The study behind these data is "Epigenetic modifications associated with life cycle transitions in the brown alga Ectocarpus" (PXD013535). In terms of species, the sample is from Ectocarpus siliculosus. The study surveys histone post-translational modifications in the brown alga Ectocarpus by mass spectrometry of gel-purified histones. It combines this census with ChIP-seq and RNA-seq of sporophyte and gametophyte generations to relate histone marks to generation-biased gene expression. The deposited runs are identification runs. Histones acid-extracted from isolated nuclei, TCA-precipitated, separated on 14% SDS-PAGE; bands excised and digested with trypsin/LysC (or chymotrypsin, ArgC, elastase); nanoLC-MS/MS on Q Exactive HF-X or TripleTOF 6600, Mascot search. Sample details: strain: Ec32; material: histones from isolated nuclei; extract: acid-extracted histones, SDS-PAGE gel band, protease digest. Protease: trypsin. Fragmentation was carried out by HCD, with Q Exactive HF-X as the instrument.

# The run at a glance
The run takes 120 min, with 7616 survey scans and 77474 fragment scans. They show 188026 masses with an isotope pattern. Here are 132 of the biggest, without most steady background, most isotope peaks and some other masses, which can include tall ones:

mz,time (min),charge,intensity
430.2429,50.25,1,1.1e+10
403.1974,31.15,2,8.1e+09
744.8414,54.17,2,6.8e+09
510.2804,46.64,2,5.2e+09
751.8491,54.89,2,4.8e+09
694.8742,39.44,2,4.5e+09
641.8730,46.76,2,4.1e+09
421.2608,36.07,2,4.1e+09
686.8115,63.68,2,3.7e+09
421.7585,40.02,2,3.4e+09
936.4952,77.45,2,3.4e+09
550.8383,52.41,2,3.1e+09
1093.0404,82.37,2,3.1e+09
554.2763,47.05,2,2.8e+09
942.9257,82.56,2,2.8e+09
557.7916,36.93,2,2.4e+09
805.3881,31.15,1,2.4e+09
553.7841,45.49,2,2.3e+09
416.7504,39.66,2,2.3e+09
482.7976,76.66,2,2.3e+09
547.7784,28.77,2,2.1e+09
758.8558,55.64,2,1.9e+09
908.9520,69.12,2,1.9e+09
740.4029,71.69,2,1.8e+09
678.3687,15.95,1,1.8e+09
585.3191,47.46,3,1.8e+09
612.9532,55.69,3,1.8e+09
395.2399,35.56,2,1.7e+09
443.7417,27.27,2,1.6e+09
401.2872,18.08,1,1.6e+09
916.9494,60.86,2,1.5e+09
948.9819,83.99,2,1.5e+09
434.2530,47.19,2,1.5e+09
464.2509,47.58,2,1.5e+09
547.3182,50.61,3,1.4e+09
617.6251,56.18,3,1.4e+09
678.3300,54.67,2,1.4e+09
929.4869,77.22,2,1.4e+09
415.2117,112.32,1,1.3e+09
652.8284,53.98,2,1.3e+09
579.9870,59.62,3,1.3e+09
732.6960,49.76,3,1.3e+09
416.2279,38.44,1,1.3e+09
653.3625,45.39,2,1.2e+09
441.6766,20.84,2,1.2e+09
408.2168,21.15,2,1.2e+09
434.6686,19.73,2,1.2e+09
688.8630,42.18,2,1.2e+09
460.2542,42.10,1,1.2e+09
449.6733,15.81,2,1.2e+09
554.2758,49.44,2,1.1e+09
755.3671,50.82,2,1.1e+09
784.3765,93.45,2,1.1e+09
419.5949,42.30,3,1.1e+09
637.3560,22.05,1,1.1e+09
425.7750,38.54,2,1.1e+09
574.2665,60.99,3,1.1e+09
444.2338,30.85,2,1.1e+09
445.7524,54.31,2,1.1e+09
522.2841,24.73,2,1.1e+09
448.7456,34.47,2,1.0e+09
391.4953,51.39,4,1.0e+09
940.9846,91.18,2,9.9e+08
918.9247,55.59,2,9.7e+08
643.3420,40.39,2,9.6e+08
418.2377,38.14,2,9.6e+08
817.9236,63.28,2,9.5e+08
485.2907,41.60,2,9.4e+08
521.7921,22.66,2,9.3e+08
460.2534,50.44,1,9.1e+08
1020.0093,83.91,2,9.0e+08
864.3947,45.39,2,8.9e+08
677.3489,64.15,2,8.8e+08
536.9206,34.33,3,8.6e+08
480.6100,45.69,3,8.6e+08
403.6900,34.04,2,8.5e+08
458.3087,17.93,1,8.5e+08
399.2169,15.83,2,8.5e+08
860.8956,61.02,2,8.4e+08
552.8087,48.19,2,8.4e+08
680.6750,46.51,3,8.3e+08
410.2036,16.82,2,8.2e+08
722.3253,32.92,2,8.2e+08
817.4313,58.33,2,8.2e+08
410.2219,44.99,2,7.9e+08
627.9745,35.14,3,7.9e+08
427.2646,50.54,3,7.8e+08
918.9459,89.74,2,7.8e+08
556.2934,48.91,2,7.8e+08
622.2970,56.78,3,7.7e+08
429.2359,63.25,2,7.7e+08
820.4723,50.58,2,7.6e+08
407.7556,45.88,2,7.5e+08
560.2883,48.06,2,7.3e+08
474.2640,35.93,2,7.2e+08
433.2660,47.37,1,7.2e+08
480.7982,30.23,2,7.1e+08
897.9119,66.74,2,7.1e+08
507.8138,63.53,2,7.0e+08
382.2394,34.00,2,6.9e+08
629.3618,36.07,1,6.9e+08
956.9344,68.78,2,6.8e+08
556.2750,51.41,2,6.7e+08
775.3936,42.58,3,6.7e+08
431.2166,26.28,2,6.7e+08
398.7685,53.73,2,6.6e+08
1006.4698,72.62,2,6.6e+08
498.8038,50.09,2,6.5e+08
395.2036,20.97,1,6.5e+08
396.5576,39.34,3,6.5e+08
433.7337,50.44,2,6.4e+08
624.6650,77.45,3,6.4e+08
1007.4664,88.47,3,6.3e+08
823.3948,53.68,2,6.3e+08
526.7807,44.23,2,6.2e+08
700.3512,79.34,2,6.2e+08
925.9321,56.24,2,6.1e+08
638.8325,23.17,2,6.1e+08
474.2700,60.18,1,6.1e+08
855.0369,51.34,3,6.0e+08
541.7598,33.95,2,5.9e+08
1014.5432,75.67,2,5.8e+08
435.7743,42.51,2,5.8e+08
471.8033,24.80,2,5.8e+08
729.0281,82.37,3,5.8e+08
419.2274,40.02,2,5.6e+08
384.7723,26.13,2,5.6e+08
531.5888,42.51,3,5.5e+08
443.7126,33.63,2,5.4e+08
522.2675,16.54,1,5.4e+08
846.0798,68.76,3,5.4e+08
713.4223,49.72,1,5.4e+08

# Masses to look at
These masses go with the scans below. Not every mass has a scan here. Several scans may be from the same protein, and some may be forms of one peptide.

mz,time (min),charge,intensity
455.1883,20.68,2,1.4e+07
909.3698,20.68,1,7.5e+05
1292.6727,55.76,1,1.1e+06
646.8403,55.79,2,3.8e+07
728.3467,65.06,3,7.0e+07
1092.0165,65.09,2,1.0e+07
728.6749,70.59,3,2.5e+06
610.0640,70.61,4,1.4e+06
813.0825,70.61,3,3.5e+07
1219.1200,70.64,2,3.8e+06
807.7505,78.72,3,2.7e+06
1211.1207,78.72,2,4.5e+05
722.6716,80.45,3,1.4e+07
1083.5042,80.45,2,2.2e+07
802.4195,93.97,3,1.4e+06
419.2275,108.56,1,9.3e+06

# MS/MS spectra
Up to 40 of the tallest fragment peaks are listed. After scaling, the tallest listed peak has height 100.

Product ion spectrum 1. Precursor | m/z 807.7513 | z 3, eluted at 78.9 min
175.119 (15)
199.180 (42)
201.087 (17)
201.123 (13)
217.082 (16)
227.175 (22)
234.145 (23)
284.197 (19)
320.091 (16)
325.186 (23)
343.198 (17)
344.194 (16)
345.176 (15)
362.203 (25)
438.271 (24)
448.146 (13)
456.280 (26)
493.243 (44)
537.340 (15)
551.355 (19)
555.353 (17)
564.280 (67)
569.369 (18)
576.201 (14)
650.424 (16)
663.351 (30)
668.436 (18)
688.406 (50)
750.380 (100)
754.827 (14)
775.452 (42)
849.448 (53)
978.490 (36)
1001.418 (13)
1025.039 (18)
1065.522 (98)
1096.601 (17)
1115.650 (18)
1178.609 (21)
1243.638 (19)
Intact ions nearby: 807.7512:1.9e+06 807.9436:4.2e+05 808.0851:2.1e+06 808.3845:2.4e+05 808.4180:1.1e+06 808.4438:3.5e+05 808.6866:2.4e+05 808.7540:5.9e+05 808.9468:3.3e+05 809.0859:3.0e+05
Peptide call: IIGATIVGAGAGDM[Oxidation]ISEVSVAMQSK, probability 0.99
Source protein: Mercuric reductase A (Esi_0098_0083, D7G9I3)
Annotated peaks: y2 (234.145), y3 (362.203), y4 (493.243), y5 (564.280), y6 (663.351), y7 (750.380), y8 (849.448), y9 (978.490), y10 (1065.522), y11 (1178.609), b2 (227.175), b3 (284.197), b5 (456.280), b6 (569.369), b7 (668.436), b13 (1096.601), b14 (1243.638), y3-H2O (344.194), y3-NH3 (345.176), b5-H2O (438.271), b6-H2O (551.355), b7-H2O (650.424), a2 (199.180), internal IS (201.123), internal SE (217.082), internal GDM[Oxidation] (320.091), internal IGAT (343.198)

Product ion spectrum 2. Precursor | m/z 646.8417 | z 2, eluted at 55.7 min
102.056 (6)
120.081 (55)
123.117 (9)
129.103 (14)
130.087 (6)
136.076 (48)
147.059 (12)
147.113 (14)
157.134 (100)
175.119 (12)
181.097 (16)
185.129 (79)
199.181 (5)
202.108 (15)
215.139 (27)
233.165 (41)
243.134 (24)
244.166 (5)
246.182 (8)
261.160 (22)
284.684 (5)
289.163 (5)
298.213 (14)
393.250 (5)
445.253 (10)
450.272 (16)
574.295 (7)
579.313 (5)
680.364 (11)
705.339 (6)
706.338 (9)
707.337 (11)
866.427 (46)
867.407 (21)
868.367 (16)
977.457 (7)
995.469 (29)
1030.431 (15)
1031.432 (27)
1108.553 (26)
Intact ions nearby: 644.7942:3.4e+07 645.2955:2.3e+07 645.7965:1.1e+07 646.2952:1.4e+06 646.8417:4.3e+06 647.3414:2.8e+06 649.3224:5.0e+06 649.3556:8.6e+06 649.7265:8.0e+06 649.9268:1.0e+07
Peptide call: AILEGETEGFVK, probability 0.99
Source protein: Mercuric reductase A (Esi_0098_0083, D7G9I3)
Annotated peaks: y1 (147.113), y2 (246.182), y3 (393.250), y4 (450.272), y5 (579.313), y6 (680.364), y8 (866.427), y9 (995.469), y10 (1108.553), b2 (185.129), b3 (298.213), y1-H2O (129.103), y1-NH3 (130.087), y9-H2O (977.457), a2 (157.134), internal LE-CO (215.139), internal LE (243.134), Imm-E (102.056), Imm-F (120.081)

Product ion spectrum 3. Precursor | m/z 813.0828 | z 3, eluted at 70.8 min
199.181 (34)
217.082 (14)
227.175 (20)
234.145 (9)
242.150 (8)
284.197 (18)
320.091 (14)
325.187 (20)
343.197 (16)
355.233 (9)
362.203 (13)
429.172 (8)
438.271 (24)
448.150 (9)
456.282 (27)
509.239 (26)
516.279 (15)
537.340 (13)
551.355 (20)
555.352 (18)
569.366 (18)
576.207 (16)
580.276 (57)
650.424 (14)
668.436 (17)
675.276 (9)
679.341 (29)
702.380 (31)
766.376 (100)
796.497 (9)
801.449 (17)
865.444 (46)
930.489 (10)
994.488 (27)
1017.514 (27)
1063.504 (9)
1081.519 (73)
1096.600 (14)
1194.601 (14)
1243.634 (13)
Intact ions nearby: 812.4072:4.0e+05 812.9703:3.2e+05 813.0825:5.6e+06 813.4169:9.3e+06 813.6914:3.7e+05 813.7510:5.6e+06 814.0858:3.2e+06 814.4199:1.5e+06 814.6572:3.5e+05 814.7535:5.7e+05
Compared with scan 1, the neutral mass is about 15.99 Da heavier. The peaks in common include that scan's b3, b5, b6, b7, b13, b14, y2 and y3. Shifted by that mass: scan 1's y4 to 509.239, y5 to 580.276, y6 to 679.341, y7 to 766.376, y8 to 865.444.
Peptide call: IIGATIVGAGAGDM[Oxidation]ISEVSVAM[Oxidation]QSK, probability 0.99
Source protein: Mercuric reductase A (Esi_0098_0083, D7G9I3)
Annotated peaks: y2 (234.145), y3 (362.203), y4 (509.239), y5 (580.276), y6 (679.341), y7 (766.376), y8 (865.444), y9 (994.488), y10 (1081.519), y11 (1194.601), b2 (227.175), b3 (284.197), b4 (355.233), b5 (456.282), b6 (569.366), b7 (668.436), b9 (796.497), b13 (1096.600), b14 (1243.634), y5-CH4SO (516.279), y7-CH4SO (702.380), y8-CH4SO (801.449), y9-CH4SO (930.489), y10-CH4SO (1017.514), y10-H2O (1063.504), b5-H2O (438.271), b6-H2O (551.355), b7-H2O (650.424), a2 (199.181), internal SE (217.082), internal IGA (242.150), internal GDM[Oxidation] (320.091), internal IGAT (343.197)

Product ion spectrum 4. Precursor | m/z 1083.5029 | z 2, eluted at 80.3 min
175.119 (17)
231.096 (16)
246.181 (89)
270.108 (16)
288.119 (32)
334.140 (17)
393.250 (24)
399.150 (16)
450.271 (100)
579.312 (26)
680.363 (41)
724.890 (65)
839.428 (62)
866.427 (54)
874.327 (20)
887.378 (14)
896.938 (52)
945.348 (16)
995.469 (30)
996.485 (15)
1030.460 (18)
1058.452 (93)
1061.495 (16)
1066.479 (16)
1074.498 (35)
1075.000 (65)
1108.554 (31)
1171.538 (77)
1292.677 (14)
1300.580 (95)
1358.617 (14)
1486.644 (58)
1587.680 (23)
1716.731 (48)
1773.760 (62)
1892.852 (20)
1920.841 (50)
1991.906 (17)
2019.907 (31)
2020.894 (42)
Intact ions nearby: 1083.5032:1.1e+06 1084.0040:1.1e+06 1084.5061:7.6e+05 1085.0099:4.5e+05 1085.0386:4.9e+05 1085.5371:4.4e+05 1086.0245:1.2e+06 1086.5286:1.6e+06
Relative to scan 2, this peptide measures about 873.32 Da heavier. The peaks in common include scan 2's y2, y3, y4, y5, y6, y8, y9 and y10. Moved by the same mass: scan 2's b2 to 1058.452 (b9 here), b3 to 1171.538 (b10 here).
Peptide call: [Gln->pyro-Glu]-QFDDNDRAILEGETEGFVK, probability 0.99
Source protein: Mercuric reductase A (Esi_0098_0083, D7G9I3)
Annotated peaks: y2 (246.181), y3 (393.250), y4 (450.271), y5 (579.312), y6 (680.363), y8 (866.427), y9 (995.469), y10 (1108.554), y12 (1292.677), y13(2+) (724.890), y15(2+) (839.428), y16(2+) (896.938), b7 (874.327), b9 (1058.452), b10 (1171.538), b11 (1300.580), b13 (1486.644), b14 (1587.680), b15 (1716.731), b16 (1773.760), b16(2+) (887.378), b17 (1920.841), b18 (2019.907), a9 (1030.460), a18 (1991.906), parent-H2O(2+) (1074.498), parent-NH3(2+) (1075.000), internal ET (231.096), internal GET-H2O (270.108), internal GET (288.119), internal EGF (334.140), b18+i (2020.894)

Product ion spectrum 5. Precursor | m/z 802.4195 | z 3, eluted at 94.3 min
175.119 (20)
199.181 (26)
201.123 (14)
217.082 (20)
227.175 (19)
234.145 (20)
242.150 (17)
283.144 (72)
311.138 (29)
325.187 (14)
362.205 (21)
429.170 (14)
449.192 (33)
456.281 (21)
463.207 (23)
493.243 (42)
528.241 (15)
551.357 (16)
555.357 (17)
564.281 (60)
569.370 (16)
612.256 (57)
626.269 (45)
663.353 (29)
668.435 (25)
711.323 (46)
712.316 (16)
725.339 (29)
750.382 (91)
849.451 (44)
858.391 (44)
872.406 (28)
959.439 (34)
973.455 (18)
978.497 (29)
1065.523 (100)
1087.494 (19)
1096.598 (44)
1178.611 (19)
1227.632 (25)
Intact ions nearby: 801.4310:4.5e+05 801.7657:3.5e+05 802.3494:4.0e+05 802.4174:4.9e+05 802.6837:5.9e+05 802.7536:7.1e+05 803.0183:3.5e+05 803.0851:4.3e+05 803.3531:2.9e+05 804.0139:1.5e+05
Against scan 1, this peptide measures about 16.00 Da lighter. Recurring here: that scan's y4, y5, y6, y7, y8, y9, y10 and y11. Moved by the same mass: that scan's b14 to 1227.632.
Peptide call: IIGATIVGAGAGDMISEVSVAMQSK, probability 0.99
Source protein: Mercuric reductase A (Esi_0098_0083, D7G9I3)
Annotated peaks: y2 (234.145), y3 (362.205), y4 (493.243), y5 (564.281), y6 (663.353), y7 (750.382), y8 (849.451), y9 (978.497), y10 (1065.523), y11 (1178.611), b2 (227.175), b5 (456.281), b6 (569.370), b7 (668.435), b13 (1096.598), b14 (1227.632), b6-H2O (551.357), a2 (199.181), internal IS (201.123), internal SE (217.082), internal IGA (242.150)

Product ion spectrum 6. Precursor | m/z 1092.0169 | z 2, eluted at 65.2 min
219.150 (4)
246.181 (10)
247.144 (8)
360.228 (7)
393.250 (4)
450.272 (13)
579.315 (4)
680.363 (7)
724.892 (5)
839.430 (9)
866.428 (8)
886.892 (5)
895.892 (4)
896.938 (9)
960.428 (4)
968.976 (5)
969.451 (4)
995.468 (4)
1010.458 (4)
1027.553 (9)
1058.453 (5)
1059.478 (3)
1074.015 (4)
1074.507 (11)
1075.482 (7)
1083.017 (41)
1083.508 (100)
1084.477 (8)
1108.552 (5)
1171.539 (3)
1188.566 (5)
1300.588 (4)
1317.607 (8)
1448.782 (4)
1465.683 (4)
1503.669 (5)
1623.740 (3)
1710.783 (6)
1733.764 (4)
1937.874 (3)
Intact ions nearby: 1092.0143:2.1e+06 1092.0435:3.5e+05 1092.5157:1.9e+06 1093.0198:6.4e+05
Compared with scan 4, this peptide measures about 17.03 Da heavier. The peaks in common include that scan's y5, y6, y8, y9, y10, y13(2+), y15(2+) and y16(2+). Moved by the same mass: that scan's b9 to 1075.482, b10 to 1188.566, b11 to 1317.607, b13 to 1503.669, b15 to 1733.764.
Peptide call: QFDDNDRAILEGETEGFVK, probability 0.99
Source protein: Mercuric reductase A (Esi_0098_0083, D7G9I3)
Annotated peaks: y2 (246.181), y3 (393.250), y4 (450.272), y5 (579.315), y6 (680.363), y8 (866.428), y9 (995.468), y10 (1108.552), y13 (1448.782), y13(2+) (724.892), y15(2+) (839.430), y16(2+) (896.938), b9 (1075.482), b10 (1188.566), b11 (1317.607), b13 (1503.669), b15 (1733.764), b16(2+) (895.892), b9-NH3 (1058.453), b10-NH3 (1171.539), b11-NH3 (1300.588), b16-H2O(2+) (886.892), b17-H2O(2+) (960.428), b18-NH3(2+) (1010.458), parent-H2O(2+) (1083.017), parent-NH3(2+) (1083.508), internal FV-CO (219.150), internal FV (247.144)

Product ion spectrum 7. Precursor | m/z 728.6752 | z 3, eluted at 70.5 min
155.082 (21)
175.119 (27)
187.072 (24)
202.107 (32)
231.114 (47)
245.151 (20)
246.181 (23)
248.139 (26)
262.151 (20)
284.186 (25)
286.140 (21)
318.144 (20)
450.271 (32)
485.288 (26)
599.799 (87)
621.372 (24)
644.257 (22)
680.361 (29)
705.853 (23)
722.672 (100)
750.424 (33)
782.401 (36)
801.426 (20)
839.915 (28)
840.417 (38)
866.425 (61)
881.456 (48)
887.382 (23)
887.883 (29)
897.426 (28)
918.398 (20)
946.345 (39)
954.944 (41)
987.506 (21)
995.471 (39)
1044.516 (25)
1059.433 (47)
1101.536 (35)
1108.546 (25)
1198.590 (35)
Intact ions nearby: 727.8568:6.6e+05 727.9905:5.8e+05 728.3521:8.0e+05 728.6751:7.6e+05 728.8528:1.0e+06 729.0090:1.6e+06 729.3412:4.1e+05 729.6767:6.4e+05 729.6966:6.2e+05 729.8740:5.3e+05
Compared with scan 6, the neutral mass is about 0.98 Da heavier. Recurring here: that scan's y2, y4, y6, y8, y9 and y10. Shifted by that mass, divided by the ion's charge: scan 6's y15(2+) to 839.915, y16(2+) to 897.426.
Peptide call: QFDDN[Deamidated]DRAILEGETEGFVK, probability 0.99
Source protein: Mercuric reductase A (Esi_0098_0083, D7G9I3)
Annotated peaks: y2 (246.181), y4 (450.271), y6 (680.361), y8 (866.425), y9 (995.471), y10 (1108.546), y14(2+) (782.401), y15(2+) (839.915), y16(2+) (897.426), y17(2+) (954.944), b8-NH3 (946.345), b9-NH3 (1059.433), b16-H2O(2+) (887.382), b16-NH3(2+) (887.883), a2 (248.139), parent-H2O(3+) (722.672), internal EG (187.072), y15(2+)+i (840.417)

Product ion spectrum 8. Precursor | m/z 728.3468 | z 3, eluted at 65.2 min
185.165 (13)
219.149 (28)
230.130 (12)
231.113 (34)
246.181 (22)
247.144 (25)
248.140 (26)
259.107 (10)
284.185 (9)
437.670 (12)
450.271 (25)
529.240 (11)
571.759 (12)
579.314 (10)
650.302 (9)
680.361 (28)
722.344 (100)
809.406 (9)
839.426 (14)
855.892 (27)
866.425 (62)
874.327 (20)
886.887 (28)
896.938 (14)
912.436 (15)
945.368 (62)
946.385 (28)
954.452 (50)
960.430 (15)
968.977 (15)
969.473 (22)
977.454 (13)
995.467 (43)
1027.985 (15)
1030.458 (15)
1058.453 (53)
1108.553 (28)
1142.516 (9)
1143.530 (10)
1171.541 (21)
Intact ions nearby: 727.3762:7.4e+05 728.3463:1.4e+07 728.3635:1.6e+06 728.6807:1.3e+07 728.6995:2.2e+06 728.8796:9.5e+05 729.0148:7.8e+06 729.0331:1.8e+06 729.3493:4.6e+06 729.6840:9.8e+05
The same neutral mass as scan 6, at another charge and at about the same time. The peaks in common include that scan's y4, y5, y6, y8, y9, y10, y15(2+) and y16(2+).
Peptide call: QFDDNDRAILEGETEGFVK, probability 0.99
Source protein: Mercuric reductase A (Esi_0098_0083, D7G9I3)
Annotated peaks: y2 (246.181), y4 (450.271), y5 (579.314), y6 (680.361), y7 (809.406), y8 (866.425), y9 (995.467), y10 (1108.553), y15(2+) (839.426), y16(2+) (896.938), y17(2+) (954.452), y18(2+) (1027.985), y9-H2O (977.454), b2-NH3 (259.107), b7-NH3 (874.327), b7-NH3(2+) (437.670), b8-NH3 (945.368), b9-NH3 (1058.453), b9-H2O(2+) (529.240), b10-NH3 (1171.541), b11-H2O(2+) (650.302), b16-H2O(2+) (886.887), b17-H2O(2+) (960.430), a2 (248.140), parent-H2O(3+) (722.344), internal FV-CO (219.149), internal FV (247.144)

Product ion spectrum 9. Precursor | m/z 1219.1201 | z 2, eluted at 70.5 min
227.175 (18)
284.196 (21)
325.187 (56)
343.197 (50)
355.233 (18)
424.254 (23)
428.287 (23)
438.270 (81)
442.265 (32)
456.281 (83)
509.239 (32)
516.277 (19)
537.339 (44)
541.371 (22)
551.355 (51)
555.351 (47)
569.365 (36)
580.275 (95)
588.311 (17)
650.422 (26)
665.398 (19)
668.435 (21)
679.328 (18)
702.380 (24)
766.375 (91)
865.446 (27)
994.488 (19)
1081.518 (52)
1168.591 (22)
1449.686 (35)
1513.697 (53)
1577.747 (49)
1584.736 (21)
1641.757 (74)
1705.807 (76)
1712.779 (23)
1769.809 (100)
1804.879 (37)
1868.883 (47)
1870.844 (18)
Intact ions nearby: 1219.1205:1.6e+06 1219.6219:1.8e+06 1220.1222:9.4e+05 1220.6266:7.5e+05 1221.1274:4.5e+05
The same neutral mass as scan 3, in a different charge state and at about the same time. Recurring here: scan 3's b6, b7, y4, y5, y7, y8, y9 and y10.
Peptide call: IIGATIVGAGAGDM[Oxidation]ISEVSVAM[Oxidation]QSK, probability 0.99
Source protein: Mercuric reductase A (Esi_0098_0083, D7G9I3)
Annotated peaks: y4 (509.239), y5 (580.275), y7 (766.375), y8 (865.446), y9 (994.488), y10 (1081.518), y14 (1513.697), y15 (1584.736), y16 (1641.757), y17 (1712.779), y18 (1769.809), y19 (1868.883), b2 (227.175), b3 (284.196), b4 (355.233), b5 (456.281), b6 (569.365), b7 (668.435), y5-CH4SO (516.277), y7-CH4SO (702.380), y14-CH4SO (1449.686), y16-CH4SO (1577.747), y18-CH4SO (1705.807), y19-CH4SO (1804.879), b5-H2O (438.270), b6-H2O (551.355), b7-H2O (650.422), a5 (428.287), a6 (541.371), internal IGAT (343.197)

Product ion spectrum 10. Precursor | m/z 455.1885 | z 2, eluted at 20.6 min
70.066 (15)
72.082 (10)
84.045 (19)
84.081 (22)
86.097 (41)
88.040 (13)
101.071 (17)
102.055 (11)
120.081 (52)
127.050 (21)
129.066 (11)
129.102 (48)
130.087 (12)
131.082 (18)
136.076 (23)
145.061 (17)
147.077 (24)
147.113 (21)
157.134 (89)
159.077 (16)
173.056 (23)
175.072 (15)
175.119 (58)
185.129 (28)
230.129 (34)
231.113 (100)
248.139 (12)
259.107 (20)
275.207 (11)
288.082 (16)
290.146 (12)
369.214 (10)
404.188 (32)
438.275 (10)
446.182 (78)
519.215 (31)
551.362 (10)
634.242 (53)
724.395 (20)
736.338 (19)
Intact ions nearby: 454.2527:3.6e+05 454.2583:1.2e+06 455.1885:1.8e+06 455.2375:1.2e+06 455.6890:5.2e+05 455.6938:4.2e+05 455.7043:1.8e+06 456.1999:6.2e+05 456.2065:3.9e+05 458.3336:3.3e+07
Peptide call: QFDDNDR, probability 0.99
Source protein: Mercuric reductase A (Esi_0098_0083, D7G9I3)
Annotated peaks: y1 (175.119), y2 (290.146), y3 (404.188), y4 (519.215), y5 (634.242), b2-NH3 (259.107), a1 (101.071), a2 (248.139), parent-H2O(2+) (446.182), Imm-Q-NH3 (84.045), Imm-D (88.040), Imm-F (120.081)

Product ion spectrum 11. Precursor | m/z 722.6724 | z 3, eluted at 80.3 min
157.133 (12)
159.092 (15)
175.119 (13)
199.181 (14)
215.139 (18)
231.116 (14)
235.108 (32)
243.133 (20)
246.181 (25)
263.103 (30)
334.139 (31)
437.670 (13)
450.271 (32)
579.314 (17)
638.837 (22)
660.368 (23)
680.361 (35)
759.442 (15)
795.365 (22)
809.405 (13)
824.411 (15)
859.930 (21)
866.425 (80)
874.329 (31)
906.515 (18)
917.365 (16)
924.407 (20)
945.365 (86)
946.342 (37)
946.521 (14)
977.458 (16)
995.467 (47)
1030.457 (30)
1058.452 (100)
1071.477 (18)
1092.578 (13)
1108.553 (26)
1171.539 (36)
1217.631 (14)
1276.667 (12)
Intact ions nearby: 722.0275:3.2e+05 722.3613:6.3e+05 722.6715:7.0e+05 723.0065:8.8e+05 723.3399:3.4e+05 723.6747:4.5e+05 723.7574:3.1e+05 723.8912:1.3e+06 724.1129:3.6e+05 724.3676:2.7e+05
Same neutral mass as scan 4, in a different charge state and at about the same time. Shared peaks include scan 4's b10, y2, y4, y5, y6, y8, y9 and y10.
Peptide call: [Gln->pyro-Glu]-QFDDNDRAILEGETEGFVK, probability 0.99
Source protein: Mercuric reductase A (Esi_0098_0083, D7G9I3)
Annotated peaks: y2 (246.181), y4 (450.271), y5 (579.314), y6 (680.361), y7 (809.405), y8 (866.425), y9 (995.467), y10 (1108.553), b7 (874.329), b7(2+) (437.670), b8 (945.365), b9 (1058.452), b10 (1171.539), y9-H2O (977.458), a2 (231.116), a9 (1030.457), internal LE-CO (215.139), internal FD-CO (235.108), internal LE (243.133), internal FD (263.103), internal EGF (334.139)

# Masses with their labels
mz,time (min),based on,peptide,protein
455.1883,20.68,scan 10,QFDDNDR,Mercuric reductase A (D7G9I3)
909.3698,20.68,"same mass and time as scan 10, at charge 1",QFDDNDR,Mercuric reductase A (D7G9I3)
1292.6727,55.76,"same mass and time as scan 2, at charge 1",AILEGETEGFVK,Mercuric reductase A (D7G9I3)
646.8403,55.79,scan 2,AILEGETEGFVK,Mercuric reductase A (D7G9I3)
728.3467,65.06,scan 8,QFDDNDRAILEGETEGFVK,Mercuric reductase A (D7G9I3)
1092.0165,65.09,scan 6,QFDDNDRAILEGETEGFVK,Mercuric reductase A (D7G9I3)
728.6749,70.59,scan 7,QFDDN[Deamidated]DRAILEGETEGFVK,Mercuric reductase A (D7G9I3)
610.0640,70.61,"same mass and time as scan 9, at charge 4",IIGATIVGAGAGDM[Oxidation]ISEVSVAM[Oxidation]QSK,Mercuric reductase A (D7G9I3)
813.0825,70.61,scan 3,IIGATIVGAGAGDM[Oxidation]ISEVSVAM[Oxidation]QSK,Mercuric reductase A (D7G9I3)
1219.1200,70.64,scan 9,IIGATIVGAGAGDM[Oxidation]ISEVSVAM[Oxidation]QSK,Mercuric reductase A (D7G9I3)
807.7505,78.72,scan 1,IIGATIVGAGAGDM[Oxidation]ISEVSVAMQSK,Mercuric reductase A (D7G9I3)
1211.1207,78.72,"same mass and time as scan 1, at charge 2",IIGATIVGAGAGDM[Oxidation]ISEVSVAMQSK,Mercuric reductase A (D7G9I3)
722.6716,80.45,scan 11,[Gln->pyro-Glu]-QFDDNDRAILEGETEGFVK,Mercuric reductase A (D7G9I3)
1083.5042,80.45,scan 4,[Gln->pyro-Glu]-QFDDNDRAILEGETEGFVK,Mercuric reductase A (D7G9I3)
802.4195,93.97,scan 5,IIGATIVGAGAGDMISEVSVAMQSK,Mercuric reductase A (D7G9I3)
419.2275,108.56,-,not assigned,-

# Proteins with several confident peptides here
- Scans 1, 2, 3, 4, 5, 6, 7, 8, 9, 10 and 11: 4 peptides of Mercuric reductase A (Esi_0098_0083, D7G9I3). These scans cover residues 299-317 and 327-351 of its 399 residues.